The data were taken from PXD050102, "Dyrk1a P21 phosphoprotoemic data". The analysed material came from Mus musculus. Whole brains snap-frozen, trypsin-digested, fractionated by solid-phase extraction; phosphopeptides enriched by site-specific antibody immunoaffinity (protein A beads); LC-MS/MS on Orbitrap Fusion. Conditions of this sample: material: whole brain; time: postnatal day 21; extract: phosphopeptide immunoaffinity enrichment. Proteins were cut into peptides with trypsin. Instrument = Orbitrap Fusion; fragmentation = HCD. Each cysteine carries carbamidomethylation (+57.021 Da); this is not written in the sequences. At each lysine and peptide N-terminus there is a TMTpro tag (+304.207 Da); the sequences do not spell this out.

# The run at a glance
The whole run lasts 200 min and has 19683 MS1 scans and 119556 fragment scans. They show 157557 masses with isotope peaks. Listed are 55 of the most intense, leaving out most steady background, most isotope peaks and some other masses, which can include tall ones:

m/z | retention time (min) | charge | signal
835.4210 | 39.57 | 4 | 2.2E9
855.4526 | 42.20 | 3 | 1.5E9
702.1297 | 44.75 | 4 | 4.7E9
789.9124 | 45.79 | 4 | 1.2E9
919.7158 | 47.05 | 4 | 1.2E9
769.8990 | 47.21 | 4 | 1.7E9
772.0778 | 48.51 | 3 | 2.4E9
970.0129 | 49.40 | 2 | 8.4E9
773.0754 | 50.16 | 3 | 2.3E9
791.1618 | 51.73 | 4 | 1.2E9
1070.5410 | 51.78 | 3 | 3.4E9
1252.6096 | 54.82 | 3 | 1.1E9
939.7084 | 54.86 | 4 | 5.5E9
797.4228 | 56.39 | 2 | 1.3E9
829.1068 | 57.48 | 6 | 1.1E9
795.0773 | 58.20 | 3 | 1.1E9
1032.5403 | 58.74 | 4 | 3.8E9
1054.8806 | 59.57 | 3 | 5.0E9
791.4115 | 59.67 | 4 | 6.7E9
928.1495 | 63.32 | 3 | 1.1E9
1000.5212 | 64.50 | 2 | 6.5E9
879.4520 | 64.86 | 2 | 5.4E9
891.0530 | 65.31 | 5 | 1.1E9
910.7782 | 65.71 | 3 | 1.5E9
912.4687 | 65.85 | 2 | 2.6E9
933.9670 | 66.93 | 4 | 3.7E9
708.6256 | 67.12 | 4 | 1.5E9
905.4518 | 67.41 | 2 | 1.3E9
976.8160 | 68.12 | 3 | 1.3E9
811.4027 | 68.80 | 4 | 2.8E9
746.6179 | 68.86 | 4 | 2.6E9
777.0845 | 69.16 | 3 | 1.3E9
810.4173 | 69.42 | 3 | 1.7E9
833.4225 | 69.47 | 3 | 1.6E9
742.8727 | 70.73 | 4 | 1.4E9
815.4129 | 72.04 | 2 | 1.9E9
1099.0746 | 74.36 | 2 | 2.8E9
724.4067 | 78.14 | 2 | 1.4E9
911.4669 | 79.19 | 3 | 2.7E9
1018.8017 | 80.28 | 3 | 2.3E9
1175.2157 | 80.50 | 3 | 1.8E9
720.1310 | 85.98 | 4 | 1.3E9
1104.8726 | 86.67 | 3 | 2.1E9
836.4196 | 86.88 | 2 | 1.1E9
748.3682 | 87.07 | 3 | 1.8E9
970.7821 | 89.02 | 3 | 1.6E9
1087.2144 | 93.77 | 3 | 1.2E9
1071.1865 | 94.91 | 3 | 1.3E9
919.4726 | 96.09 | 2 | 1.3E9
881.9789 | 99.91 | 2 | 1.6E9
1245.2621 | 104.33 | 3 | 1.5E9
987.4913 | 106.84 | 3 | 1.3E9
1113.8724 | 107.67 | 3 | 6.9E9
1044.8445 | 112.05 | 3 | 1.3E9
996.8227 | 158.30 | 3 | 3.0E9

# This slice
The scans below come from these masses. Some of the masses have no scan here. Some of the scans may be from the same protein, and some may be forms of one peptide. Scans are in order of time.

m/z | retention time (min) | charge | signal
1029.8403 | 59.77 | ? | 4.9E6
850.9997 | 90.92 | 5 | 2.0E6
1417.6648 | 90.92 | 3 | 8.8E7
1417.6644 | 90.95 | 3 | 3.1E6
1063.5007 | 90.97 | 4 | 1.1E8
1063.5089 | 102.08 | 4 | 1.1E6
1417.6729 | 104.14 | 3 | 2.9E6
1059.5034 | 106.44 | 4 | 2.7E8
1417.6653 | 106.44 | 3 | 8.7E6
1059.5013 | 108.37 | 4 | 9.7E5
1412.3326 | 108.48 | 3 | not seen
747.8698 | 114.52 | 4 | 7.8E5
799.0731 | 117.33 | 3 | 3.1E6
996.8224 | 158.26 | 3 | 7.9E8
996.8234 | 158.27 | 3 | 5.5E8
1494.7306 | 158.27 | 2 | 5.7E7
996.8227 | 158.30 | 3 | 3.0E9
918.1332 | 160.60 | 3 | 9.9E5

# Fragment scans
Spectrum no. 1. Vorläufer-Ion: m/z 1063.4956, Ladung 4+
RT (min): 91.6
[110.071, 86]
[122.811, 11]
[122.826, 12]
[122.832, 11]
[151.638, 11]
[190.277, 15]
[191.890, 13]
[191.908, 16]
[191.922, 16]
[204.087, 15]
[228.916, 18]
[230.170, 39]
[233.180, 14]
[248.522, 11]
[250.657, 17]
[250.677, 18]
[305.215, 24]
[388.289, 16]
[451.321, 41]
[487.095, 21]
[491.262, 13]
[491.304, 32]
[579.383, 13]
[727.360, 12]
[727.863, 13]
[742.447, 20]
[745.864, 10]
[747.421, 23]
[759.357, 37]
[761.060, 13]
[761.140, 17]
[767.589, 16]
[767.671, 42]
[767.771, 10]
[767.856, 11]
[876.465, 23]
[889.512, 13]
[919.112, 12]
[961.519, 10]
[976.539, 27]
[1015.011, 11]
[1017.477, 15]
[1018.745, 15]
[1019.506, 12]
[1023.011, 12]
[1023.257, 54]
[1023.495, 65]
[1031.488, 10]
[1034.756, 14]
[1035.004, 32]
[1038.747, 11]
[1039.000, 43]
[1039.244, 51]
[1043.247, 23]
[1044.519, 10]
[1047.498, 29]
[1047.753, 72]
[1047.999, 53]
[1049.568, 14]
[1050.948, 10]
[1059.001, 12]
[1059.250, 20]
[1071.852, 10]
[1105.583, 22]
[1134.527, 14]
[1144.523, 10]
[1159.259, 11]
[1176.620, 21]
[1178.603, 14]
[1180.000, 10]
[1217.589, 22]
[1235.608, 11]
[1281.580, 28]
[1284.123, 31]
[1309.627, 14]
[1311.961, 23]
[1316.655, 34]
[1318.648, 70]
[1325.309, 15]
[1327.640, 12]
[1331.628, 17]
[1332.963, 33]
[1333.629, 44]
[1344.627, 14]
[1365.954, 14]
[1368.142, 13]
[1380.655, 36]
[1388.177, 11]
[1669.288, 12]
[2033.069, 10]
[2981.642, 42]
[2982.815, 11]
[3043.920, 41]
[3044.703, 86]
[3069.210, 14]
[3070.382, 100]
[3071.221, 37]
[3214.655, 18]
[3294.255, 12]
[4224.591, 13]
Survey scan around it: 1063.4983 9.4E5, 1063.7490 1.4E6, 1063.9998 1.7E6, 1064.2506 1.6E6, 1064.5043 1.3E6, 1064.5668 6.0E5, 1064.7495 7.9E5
Match: AELEEM(ox)EEVHPS(ph)DEEEEETKAESFYQK
Confidence: 90%
Next best: AELEEM(ox)EEVHPSDEEEEET(ph)KAESFYQK (prob. 5%)
The peaks do not settle the modification site.
Protein: Microtubule-associated protein 1A (Map1a, Q9QYR6)
Marked peaks, taking the likeliest candidate:
110.071  imm H
305.215  intact tag
451.321  y1
579.383  y2
742.447  y3
747.421  b4
759.357  b10(2+)
876.465  b5
889.512  y4
976.539  y5
1023.495  b6
1039.000  prec-98(4+)
1039.244  prec-98(4+) iso1
1047.498  prec-64(4+)
1047.753  prec-64(4+) iso1
1047.999  prec-64(4+) iso2
1059.001  prec-18(4+)
1059.250  prec-17(4+)
1105.583  y6
1134.527  b7-18
1176.620  y7
1217.589  b8-64
1235.608  y15(2+)
1281.580  b8
1316.655  b9-64
1318.648  y17-98(2+)
1380.655  b9

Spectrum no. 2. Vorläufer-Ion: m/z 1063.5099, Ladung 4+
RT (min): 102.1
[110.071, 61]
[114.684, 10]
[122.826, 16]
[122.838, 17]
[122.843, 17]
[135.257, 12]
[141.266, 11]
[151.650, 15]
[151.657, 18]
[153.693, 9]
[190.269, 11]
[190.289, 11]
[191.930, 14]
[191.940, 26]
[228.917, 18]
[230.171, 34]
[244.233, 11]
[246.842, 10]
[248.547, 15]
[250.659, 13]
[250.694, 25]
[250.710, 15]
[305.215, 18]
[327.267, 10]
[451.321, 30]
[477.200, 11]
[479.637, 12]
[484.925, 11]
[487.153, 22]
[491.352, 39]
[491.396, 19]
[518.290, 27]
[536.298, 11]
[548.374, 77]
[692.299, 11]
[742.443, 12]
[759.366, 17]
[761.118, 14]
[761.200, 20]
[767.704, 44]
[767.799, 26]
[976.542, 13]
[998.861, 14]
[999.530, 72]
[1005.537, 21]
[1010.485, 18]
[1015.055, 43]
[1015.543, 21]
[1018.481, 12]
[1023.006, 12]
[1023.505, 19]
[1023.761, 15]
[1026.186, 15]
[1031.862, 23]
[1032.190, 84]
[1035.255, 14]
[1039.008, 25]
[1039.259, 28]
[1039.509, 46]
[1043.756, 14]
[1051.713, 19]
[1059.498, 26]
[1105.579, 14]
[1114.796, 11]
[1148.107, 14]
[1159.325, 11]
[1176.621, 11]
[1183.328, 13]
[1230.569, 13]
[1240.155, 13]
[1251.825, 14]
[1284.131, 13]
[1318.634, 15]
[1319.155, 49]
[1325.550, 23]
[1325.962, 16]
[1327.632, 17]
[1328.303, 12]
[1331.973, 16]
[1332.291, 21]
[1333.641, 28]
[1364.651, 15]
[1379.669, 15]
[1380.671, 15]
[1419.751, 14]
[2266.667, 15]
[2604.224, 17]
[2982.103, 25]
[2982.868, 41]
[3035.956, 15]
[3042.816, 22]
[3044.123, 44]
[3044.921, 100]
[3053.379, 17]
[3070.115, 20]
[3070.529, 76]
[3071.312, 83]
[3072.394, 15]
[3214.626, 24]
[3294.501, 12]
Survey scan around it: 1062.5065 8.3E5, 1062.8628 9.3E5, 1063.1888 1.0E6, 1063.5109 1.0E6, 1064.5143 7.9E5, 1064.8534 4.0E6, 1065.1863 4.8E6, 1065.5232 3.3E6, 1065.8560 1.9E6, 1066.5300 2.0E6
Same precursor as scan 1, but 11 min later. Recurring here: scan 1's b6, b9, b10(2+), y1, y3, y5, y6 and y7.
Match: AELEEM(ox)EEVHPS(ph)DEEEEETKAESFYQK
Confidence: 60%
Next best: AELEEM(ox)EEVHPSDEEEEET(ph)KAESFYQK (prob. 25%)
The peaks do not settle the modification site.
Protein: Microtubule-associated protein 1A (Map1a, Q9QYR6)
Marked peaks, taking the likeliest candidate:
110.071  imm H
305.215  intact tag
451.321  y1
742.443  y3
759.366  b10(2+)
976.542  y5
1023.505  b6
1039.008  prec-98(4+)
1039.259  prec-98(4+) iso1
1039.509  prec-98(4+) iso2
1105.579  y6
1176.621  y7
1318.634  y17-98(2+)
1380.671  b9

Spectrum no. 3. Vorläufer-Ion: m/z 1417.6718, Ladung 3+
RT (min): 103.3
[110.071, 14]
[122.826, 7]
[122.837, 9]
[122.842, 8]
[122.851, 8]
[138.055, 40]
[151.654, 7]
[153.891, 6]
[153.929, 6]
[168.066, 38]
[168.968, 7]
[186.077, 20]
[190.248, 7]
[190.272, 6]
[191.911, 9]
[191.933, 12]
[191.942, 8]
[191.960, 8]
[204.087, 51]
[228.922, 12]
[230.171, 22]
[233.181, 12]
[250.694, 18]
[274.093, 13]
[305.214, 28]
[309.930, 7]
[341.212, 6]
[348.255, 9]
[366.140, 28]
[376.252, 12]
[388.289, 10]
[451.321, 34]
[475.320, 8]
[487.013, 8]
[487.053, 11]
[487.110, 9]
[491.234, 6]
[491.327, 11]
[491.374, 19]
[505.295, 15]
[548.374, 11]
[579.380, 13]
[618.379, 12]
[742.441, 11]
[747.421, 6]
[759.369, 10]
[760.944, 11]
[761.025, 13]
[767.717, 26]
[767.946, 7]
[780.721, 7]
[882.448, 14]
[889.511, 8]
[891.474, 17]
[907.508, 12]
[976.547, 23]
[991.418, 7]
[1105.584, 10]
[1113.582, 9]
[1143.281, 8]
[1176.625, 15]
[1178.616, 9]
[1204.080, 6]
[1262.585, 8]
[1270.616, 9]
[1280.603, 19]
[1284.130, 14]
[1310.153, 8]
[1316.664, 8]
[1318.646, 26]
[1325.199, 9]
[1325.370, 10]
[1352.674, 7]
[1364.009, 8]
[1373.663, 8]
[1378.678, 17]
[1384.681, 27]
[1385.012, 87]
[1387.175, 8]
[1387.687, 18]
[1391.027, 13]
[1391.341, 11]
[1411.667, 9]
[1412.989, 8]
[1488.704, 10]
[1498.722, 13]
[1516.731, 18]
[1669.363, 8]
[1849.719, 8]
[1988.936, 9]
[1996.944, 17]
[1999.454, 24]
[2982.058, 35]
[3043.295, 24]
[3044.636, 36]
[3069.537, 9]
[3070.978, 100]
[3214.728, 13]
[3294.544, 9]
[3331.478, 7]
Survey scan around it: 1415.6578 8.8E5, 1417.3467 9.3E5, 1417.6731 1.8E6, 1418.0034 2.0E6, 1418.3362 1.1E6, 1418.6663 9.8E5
Same neutral mass as scan 1, at another charge, but 12 min later. Shared peaks include scan 1's b10(2+), y1, y2, y3, y4, y5, y6 and y7.
Match: AELEEM(ox)EEVHPS(ph)DEEEEETKAESFYQK
Confidence: 90%
Next best: AELEEM(ox)EEVHPSDEEEEET(ph)KAESFYQK (prob. 5%)
The peaks do not settle the modification site.
Protein: Microtubule-associated protein 1A (Map1a, Q9QYR6)
Marked peaks, taking the likeliest candidate:
110.071  imm H
305.214  intact tag
348.255  a1
376.252  b1
451.321  y1
505.295  b2
579.380  y2
618.379  b3
742.441  y3
747.421  b4
759.369  b10(2+)
889.511  y4
976.547  y5
1105.584  y6
1113.582  y13(2+)
1176.625  y7
1316.664  b9-64
1318.646  y17-98(2+)
1385.012  prec-98(3+)
1387.175  y18-98(2+)
1387.687  y18-98(2+) iso1
1411.667  prec-18(3+)

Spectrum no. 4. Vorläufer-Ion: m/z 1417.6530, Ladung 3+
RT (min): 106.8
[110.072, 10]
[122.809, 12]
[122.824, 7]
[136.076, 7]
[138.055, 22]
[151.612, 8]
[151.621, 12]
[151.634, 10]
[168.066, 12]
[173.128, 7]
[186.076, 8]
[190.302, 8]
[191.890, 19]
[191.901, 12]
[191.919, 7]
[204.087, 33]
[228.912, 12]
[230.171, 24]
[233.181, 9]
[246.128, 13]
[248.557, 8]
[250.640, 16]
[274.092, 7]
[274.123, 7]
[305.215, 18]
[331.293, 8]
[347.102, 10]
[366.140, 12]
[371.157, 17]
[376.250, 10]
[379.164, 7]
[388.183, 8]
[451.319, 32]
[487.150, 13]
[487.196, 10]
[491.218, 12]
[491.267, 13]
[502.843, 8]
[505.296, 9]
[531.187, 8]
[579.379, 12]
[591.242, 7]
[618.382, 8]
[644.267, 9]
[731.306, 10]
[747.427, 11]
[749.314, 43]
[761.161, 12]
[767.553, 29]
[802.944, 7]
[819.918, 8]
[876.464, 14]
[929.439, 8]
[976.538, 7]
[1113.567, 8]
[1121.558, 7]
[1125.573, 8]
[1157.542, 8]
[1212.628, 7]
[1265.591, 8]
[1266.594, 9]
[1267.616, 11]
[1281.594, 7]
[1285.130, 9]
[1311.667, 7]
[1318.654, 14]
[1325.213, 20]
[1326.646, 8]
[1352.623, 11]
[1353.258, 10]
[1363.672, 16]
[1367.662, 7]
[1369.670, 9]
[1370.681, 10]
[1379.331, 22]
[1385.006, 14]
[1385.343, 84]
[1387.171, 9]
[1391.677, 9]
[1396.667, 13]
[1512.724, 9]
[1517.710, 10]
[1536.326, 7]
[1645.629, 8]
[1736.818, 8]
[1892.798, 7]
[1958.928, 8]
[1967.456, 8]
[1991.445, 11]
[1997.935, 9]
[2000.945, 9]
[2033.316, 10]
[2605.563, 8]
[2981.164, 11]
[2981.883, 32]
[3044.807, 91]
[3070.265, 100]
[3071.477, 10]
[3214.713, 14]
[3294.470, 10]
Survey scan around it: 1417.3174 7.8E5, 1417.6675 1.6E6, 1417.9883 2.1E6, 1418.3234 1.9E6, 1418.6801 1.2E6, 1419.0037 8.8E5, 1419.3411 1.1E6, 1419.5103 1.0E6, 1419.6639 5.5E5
Same neutral mass as scan 1, in a different charge state, but 15 min later. Shared peaks include scan 1's b4, b5, b8, y1, y2 and y5.
Match: AELEEM(ox)EEVHPS(ph)DEEEEETKAESFYQK
Confidence: 75%
Next best: AELEEM(ox)EEVHPSDEEEEET(ph)KAESFYQK (prob. 10%)
The peaks do not settle the modification site.
Protein: Microtubule-associated protein 1A (Map1a, Q9QYR6)
Marked peaks, taking the likeliest candidate:
110.072  imm H
136.076  imm Y
305.215  intact tag
376.250  b1
451.319  y1
505.296  b2
579.379  y2
618.382  b3
747.427  b4
876.464  b5
976.538  y5
1113.567  y13(2+)
1281.594  b8
1318.654  y17-98(2+)
1367.662  y17(2+)
1385.006  prec-98(3+)
1387.171  y18-98(2+)
1517.710  b10

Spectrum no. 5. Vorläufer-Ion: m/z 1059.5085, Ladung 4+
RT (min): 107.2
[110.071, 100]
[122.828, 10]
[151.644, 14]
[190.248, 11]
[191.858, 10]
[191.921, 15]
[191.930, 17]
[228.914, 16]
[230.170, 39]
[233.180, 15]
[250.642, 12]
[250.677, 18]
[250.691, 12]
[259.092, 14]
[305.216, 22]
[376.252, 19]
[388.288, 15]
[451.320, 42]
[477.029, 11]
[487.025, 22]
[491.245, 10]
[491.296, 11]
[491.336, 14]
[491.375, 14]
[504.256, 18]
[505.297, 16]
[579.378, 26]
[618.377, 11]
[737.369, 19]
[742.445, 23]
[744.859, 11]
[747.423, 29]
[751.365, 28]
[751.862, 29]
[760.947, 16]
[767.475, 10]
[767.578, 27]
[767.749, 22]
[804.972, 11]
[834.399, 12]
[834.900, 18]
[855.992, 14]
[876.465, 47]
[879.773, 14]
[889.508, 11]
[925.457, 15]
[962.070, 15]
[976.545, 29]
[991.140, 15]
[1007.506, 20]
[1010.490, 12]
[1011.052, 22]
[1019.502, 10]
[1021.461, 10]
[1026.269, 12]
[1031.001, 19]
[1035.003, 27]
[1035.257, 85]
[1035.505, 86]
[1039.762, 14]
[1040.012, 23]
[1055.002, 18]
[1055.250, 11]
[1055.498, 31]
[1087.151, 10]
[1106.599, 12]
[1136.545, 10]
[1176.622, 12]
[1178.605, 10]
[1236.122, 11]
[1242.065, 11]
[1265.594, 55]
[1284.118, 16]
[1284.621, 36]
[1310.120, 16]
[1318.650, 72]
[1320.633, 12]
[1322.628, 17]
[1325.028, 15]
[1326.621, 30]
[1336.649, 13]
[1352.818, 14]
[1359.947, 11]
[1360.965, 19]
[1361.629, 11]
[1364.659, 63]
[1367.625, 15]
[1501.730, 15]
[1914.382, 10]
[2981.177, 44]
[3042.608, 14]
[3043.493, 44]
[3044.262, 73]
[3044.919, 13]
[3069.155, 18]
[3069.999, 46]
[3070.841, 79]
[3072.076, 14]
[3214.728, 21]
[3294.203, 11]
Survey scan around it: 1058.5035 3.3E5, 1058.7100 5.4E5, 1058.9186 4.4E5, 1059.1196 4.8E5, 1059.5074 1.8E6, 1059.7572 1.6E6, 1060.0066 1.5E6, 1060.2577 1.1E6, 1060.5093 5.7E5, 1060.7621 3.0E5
Compared with scan 1, this peptide measures about 15.95 Da lighter. The peaks in common include scan 1's b4, b5, y1, y2, y3, y4, y5 and y7. Moved by the same mass, divided by the ion's charge: scan 1's b10(2+) to 751.365.
Match: AELEEMEEVHPS(ph)DEEEEETKAESFYQK
Confidence: 80%
Next best: AELEEMEEVHPSDEEEEET(ph)KAESFYQK (prob. 10%)
The peaks do not settle the modification site.
Protein: Microtubule-associated protein 1A (Map1a, Q9QYR6)
Marked peaks, taking the likeliest candidate:
110.071  imm H
305.216  intact tag
376.252  b1
451.320  y1
505.297  b2
579.378  y2
618.377  b3
742.445  y3
747.423  b4
751.365  b10(2+)
751.862  b10(2+) iso1
804.972  y8(2+)
834.399  b12-98(2+)
834.900  b12-98(2+) iso1
876.465  b5
889.508  y4
976.545  y5
1007.506  b6
1035.003  prec-98(4+)
1035.257  prec-98(4+) iso1
1035.505  prec-98(4+) iso2
1055.002  prec-18(4+)
1055.250  prec-17(4+)
1055.498  prec-17(4+) iso1
1087.151  b22(3+)
1136.545  b7
1176.622  y7
1265.594  b8
1310.120  y16-18(2+)
1318.650  y17-98(2+)
1364.659  b9
1367.625  y17(2+)
1501.730  b10

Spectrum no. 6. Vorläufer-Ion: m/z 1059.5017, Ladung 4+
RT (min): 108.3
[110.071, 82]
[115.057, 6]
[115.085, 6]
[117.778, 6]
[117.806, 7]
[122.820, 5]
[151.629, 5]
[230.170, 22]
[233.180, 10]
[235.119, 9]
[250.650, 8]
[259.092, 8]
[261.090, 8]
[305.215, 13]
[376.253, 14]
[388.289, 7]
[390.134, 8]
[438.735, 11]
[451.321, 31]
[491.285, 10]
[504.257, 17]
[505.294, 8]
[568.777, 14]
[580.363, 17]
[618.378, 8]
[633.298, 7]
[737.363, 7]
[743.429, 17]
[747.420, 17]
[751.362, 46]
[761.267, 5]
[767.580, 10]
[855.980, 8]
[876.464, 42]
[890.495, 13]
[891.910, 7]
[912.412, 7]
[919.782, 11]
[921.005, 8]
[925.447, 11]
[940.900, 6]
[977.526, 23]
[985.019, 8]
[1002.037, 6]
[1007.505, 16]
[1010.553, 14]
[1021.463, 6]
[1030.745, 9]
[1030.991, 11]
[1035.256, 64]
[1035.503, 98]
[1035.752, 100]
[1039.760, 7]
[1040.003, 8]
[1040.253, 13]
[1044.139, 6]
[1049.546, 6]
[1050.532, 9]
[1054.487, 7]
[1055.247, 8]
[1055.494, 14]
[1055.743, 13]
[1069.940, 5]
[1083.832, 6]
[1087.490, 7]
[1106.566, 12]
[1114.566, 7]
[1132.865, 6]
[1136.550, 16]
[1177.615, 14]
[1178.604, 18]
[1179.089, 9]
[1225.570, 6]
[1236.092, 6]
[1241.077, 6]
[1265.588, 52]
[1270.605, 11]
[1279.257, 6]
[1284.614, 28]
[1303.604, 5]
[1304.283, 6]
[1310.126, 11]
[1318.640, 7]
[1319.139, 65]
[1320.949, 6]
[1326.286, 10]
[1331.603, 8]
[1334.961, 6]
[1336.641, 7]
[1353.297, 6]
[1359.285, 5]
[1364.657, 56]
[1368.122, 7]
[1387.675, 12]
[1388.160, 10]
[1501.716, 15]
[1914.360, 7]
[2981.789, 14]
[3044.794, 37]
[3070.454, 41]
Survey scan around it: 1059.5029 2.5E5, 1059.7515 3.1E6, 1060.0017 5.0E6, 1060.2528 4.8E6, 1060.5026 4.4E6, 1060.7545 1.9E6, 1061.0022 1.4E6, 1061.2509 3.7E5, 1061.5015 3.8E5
Compared with scan 1, this peptide measures about 15.98 Da lighter. Shared peaks include that scan's b4, b5 and y1. Moved by the same mass, divided by the ion's charge: that scan's b6 to 1007.505, b8 to 1265.588, b9 to 1364.657, b10(2+) to 751.362.
Match: AELEEMEEVHPS(ph)DEEEEETKAESFYQK
Confidence: 95%
Protein: Microtubule-associated protein 1A (Map1a, Q9QYR6)
Marked peaks:
110.071  imm H
305.215  intact tag
376.253  b1
390.134  internal-EEM
451.321  y1
505.294  b2
618.378  b3
747.420  b4
751.362  b10(2+)
876.464  b5
891.910  b13-98(2+)
940.900  b13(2+)
1007.505  b6
1044.139  b21(3+)
1055.247  prec-17(4+)
1055.494  prec-17(4+) iso1
1055.743  prec-17(4+) iso2
1069.940  b15(2+)
1136.550  b7
1265.588  b8
1318.640  y17-98(2+)
1364.657  b9
1501.716  b10

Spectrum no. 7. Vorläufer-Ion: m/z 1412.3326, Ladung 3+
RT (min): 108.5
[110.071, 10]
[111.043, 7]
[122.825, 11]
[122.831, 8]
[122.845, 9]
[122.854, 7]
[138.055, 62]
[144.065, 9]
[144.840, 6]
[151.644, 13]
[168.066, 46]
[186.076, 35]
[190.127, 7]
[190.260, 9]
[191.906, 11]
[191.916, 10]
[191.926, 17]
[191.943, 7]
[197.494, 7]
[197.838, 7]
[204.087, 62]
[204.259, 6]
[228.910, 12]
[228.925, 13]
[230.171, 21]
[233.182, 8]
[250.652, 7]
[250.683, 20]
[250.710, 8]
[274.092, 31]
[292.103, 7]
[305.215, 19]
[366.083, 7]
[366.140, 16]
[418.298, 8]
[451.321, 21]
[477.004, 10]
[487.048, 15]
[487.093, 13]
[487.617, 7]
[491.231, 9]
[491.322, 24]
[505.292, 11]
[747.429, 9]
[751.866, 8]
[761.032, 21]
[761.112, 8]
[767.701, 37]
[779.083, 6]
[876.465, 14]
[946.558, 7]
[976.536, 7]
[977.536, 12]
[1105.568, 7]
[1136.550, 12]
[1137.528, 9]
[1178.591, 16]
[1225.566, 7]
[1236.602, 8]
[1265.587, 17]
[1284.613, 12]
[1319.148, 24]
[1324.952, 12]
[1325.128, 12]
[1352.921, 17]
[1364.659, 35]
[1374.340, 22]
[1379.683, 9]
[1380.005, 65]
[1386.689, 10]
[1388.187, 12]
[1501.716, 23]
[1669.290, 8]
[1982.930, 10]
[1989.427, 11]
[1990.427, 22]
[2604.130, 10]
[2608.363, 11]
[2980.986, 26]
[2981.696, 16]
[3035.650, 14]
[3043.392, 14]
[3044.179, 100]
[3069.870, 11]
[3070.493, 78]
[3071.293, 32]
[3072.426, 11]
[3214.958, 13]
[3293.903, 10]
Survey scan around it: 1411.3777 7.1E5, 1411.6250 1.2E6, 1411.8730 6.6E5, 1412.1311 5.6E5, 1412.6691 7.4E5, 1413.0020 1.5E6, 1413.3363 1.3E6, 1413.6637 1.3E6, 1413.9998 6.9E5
The same neutral mass as scan 6, at another charge and at about the same time. The peaks in common include that scan's b2, b4, b5, b7, b8, b9, b10 and y1.
Match: AELEEMEEVHPS(ph)DEEEEETKAESFYQK
Confidence: 70%
Next best: AELEEMEEVHPSDEEEEET(ph)KAESFYQK (prob. 15%)
The peaks do not settle the modification site.
Protein: Microtubule-associated protein 1A (Map1a, Q9QYR6)
Marked peaks, taking the likeliest candidate:
110.071  imm H
305.215  intact tag
451.321  y1
505.292  b2
747.429  b4
876.465  b5
976.536  y5
1136.550  b7
1265.587  b8
1364.659  b9
1379.683  prec-98(3+)
1501.716  b10

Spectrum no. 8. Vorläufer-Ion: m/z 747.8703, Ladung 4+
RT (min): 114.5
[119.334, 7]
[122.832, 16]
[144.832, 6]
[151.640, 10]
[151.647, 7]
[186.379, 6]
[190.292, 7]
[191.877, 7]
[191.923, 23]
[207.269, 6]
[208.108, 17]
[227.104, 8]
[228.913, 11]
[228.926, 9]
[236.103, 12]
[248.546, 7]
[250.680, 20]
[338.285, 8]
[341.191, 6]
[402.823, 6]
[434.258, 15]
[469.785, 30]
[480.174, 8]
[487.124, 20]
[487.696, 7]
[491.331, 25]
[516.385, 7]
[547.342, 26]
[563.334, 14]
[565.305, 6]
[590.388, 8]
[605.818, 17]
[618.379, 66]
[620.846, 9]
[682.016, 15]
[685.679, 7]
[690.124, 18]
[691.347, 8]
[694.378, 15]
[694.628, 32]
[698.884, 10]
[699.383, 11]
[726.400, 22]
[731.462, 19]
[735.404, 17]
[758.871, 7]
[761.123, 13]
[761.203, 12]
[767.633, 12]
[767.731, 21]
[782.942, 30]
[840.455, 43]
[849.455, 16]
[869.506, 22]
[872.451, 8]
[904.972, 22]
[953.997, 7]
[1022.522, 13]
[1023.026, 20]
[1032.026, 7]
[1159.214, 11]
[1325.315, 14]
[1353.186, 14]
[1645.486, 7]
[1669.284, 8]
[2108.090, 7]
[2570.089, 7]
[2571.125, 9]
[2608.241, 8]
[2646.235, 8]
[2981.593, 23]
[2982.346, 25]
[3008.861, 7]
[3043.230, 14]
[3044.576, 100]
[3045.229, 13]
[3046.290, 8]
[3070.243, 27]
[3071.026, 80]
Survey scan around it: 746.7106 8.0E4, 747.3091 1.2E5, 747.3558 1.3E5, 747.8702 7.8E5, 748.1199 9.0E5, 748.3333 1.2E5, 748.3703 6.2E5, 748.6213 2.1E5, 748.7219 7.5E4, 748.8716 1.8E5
Match: ELALSS(ph)PEDLT(ph)QDFEELKR
Confidence: 75%
Next best: ELALS(ph)SPEDLT(ph)QDFEELKR (prob. 10%); ELALS(ph)S(ph)PEDLTQDFEELKR (prob. 10%)
The peaks do not settle the modification site.
Protein: Microtubule-associated protein 1A (Map1a, Q9QYR6)
Marked peaks, taking the likeliest candidate:
434.258  b1
547.342  b2
563.334  y6(2+)
590.388  a3
618.379  b3
620.846  y7(2+)
726.400  y9-98(2+)
731.462  b4
782.942  y10-98(2+)
840.455  y11-98(2+)
904.972  y12-98(2+)

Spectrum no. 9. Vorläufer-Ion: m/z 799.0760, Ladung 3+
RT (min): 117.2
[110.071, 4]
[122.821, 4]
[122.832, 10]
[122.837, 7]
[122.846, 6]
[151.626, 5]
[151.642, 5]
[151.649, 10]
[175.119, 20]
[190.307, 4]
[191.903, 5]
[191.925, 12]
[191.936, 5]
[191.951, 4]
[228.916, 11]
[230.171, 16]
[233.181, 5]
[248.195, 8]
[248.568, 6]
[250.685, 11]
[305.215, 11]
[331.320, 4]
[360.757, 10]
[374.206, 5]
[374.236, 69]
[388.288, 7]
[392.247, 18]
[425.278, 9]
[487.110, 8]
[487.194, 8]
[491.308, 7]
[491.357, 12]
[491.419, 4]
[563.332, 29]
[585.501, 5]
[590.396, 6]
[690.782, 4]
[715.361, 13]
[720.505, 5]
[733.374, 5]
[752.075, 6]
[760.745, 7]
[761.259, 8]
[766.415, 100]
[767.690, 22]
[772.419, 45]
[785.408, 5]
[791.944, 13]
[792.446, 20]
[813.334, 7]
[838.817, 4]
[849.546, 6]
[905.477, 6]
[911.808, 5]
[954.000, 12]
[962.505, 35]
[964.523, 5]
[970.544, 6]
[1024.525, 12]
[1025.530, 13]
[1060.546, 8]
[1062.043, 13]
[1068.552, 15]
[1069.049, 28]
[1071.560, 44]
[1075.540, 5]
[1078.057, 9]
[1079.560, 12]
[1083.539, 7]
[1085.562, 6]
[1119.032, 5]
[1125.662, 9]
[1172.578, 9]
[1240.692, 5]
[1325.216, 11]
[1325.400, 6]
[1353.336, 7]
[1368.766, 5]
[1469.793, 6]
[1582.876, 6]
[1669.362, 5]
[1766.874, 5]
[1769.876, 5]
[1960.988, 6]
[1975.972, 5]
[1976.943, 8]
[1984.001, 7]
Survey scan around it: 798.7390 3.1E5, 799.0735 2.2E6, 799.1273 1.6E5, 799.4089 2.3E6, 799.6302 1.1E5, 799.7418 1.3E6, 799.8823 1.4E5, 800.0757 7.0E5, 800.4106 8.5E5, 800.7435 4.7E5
Match: S(ph)PEDLTQDFEELKR
Confidence: 99%
Protein: Microtubule-associated protein 1A (Map1a, Q9QYR6)
Marked peaks:
175.119  y1
305.215  intact tag
360.757  y3(2+)
425.278  y4(2+)
563.332  y6(2+)
590.396  y2-17
715.361  b4-98
720.505  y3
766.415  prec-98(3+)
791.944  y10(2+)
792.446  y10(2+) iso1
813.334  b4
849.546  y4
954.000  y13-17(2+)
962.505  y13(2+)
1125.662  y6
1172.578  b8-98
1240.692  y7
1469.793  y9
1582.876  y10

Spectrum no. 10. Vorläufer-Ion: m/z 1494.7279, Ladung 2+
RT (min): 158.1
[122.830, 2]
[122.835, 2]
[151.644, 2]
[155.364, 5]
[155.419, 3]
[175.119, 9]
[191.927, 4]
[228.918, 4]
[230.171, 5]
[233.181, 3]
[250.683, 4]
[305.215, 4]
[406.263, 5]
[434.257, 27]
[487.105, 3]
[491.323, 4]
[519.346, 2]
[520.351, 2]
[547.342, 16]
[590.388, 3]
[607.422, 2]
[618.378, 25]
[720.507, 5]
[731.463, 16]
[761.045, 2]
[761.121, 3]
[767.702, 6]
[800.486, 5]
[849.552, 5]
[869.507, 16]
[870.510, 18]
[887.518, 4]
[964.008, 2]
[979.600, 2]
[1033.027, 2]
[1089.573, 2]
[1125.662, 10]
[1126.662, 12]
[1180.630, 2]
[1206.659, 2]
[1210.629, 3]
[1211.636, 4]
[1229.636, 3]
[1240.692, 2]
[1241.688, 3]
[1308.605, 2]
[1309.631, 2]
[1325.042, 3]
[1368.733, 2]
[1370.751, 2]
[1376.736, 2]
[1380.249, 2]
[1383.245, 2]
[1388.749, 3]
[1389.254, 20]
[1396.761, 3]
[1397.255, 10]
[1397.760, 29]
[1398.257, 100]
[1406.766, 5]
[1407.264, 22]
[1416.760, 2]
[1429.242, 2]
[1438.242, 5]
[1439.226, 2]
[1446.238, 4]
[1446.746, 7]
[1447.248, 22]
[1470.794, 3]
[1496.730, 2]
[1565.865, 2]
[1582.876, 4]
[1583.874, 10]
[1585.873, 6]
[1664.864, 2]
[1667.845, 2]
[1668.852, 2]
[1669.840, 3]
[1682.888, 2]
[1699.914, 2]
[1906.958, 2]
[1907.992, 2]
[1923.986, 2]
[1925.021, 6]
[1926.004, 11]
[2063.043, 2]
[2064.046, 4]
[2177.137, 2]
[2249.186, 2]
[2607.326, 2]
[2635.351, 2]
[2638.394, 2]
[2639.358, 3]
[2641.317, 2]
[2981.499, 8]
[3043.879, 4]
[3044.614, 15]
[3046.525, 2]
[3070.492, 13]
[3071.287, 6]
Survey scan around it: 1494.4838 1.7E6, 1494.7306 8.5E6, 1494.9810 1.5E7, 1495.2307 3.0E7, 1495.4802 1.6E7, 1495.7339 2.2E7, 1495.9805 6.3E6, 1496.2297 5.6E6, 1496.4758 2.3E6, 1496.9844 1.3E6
Against scan 9, this peptide measures about 593.24 Da heavier. The peaks in common include scan 9's y1, y3, y4, y6, y7 and y10.
Match: ELALS(ph)S(ph)PEDLTQDFEELKR
Confidence: 99%
Protein: Microtubule-associated protein 1A (Map1a, Q9QYR6)
Marked peaks:
175.119  y1
305.215  intact tag
406.263  a1
434.257  b1
519.346  a2
547.342  b2
590.388  a3
607.422  y2
618.378  b3
720.507  y3
731.463  b4
800.486  b5-98
849.552  y4
1125.662  y6
1126.662  y6 iso1
1240.692  y7
1241.688  y7 iso1
1308.605  b9-98
1368.733  y8
1565.865  y10-17
1582.876  y10
1906.958  y13-17
1923.986  y13

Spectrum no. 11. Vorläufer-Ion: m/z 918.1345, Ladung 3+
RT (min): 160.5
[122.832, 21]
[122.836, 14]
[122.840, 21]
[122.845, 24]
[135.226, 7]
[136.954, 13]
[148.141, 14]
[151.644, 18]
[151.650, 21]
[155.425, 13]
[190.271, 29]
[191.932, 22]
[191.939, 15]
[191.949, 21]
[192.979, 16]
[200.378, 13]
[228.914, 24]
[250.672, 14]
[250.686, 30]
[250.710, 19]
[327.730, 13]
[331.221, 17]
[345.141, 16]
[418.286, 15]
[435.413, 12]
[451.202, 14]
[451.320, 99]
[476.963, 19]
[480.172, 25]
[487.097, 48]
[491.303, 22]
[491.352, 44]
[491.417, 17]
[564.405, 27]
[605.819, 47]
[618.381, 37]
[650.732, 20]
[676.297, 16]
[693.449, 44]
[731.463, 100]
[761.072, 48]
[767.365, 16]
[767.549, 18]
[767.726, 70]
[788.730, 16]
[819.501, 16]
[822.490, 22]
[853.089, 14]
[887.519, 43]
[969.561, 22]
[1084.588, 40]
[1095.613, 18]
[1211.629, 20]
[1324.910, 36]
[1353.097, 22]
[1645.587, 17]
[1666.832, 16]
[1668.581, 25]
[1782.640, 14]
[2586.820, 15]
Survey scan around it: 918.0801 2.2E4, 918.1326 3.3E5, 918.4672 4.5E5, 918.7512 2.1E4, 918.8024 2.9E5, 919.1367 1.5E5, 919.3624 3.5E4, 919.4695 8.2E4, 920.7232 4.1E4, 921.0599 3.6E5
Match: ELALSS(ph)PEDLTQDFEELK
Confidence: 65%
Next best: ELALS(ph)SPEDLTQDFEELK (prob. 30%)
The peaks do not settle the modification site.
Protein: Microtubule-associated protein 1A (Map1a, Q9QYR6)
Marked peaks, taking the likeliest candidate:
345.141  internal-TQD
451.320  y1
564.405  y2
618.381  b3
693.449  y3
731.463  b4
822.490  y4
887.519  b6-98
969.561  y5
1084.588  y6

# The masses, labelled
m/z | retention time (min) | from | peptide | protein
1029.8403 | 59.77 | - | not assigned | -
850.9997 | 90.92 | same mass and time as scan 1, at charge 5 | AELEEM(ox)EEVHPS(ph)DEEEEETKAESFYQK (site uncertain) | Map1a
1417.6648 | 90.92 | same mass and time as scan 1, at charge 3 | AELEEM(ox)EEVHPS(ph)DEEEEETKAESFYQK (site uncertain) | Map1a
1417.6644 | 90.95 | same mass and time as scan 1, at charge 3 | AELEEM(ox)EEVHPS(ph)DEEEEETKAESFYQK (site uncertain) | Map1a
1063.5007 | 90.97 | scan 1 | AELEEM(ox)EEVHPS(ph)DEEEEETKAESFYQK (site uncertain) | Map1a
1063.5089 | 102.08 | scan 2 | AELEEM(ox)EEVHPS(ph)DEEEEETKAESFYQK (site uncertain) | Map1a
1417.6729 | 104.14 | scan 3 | AELEEM(ox)EEVHPS(ph)DEEEEETKAESFYQK (site uncertain) | Map1a
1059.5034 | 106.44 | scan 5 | AELEEMEEVHPS(ph)DEEEEETKAESFYQK (site uncertain) | Map1a
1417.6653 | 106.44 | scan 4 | AELEEM(ox)EEVHPS(ph)DEEEEETKAESFYQK (site uncertain) | Map1a
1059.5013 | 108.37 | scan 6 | AELEEMEEVHPS(ph)DEEEEETKAESFYQK | Map1a
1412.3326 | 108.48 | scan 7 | AELEEMEEVHPS(ph)DEEEEETKAESFYQK (site uncertain) | Map1a
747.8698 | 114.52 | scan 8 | ELALSS(ph)PEDLT(ph)QDFEELKR (site uncertain) | Map1a
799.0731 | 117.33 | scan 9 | S(ph)PEDLTQDFEELKR | Map1a
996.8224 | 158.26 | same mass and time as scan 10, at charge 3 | ELALS(ph)S(ph)PEDLTQDFEELKR | Map1a
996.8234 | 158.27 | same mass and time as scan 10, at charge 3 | ELALS(ph)S(ph)PEDLTQDFEELKR | Map1a
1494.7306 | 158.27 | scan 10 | ELALS(ph)S(ph)PEDLTQDFEELKR | Map1a
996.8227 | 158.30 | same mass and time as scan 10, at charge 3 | ELALS(ph)S(ph)PEDLTQDFEELKR | Map1a
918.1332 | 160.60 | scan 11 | ELALSS(ph)PEDLTQDFEELK (site uncertain) | Map1a

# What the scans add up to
- Scans 1, 2, 3, 4, 5, 6, 7, 8, 9, 10 and 11: 4 peptides of Microtubule-associated protein 1A (Map1a, Q9QYR6). These scans cover residues 522-540 and 656-682 of its 2776 residues.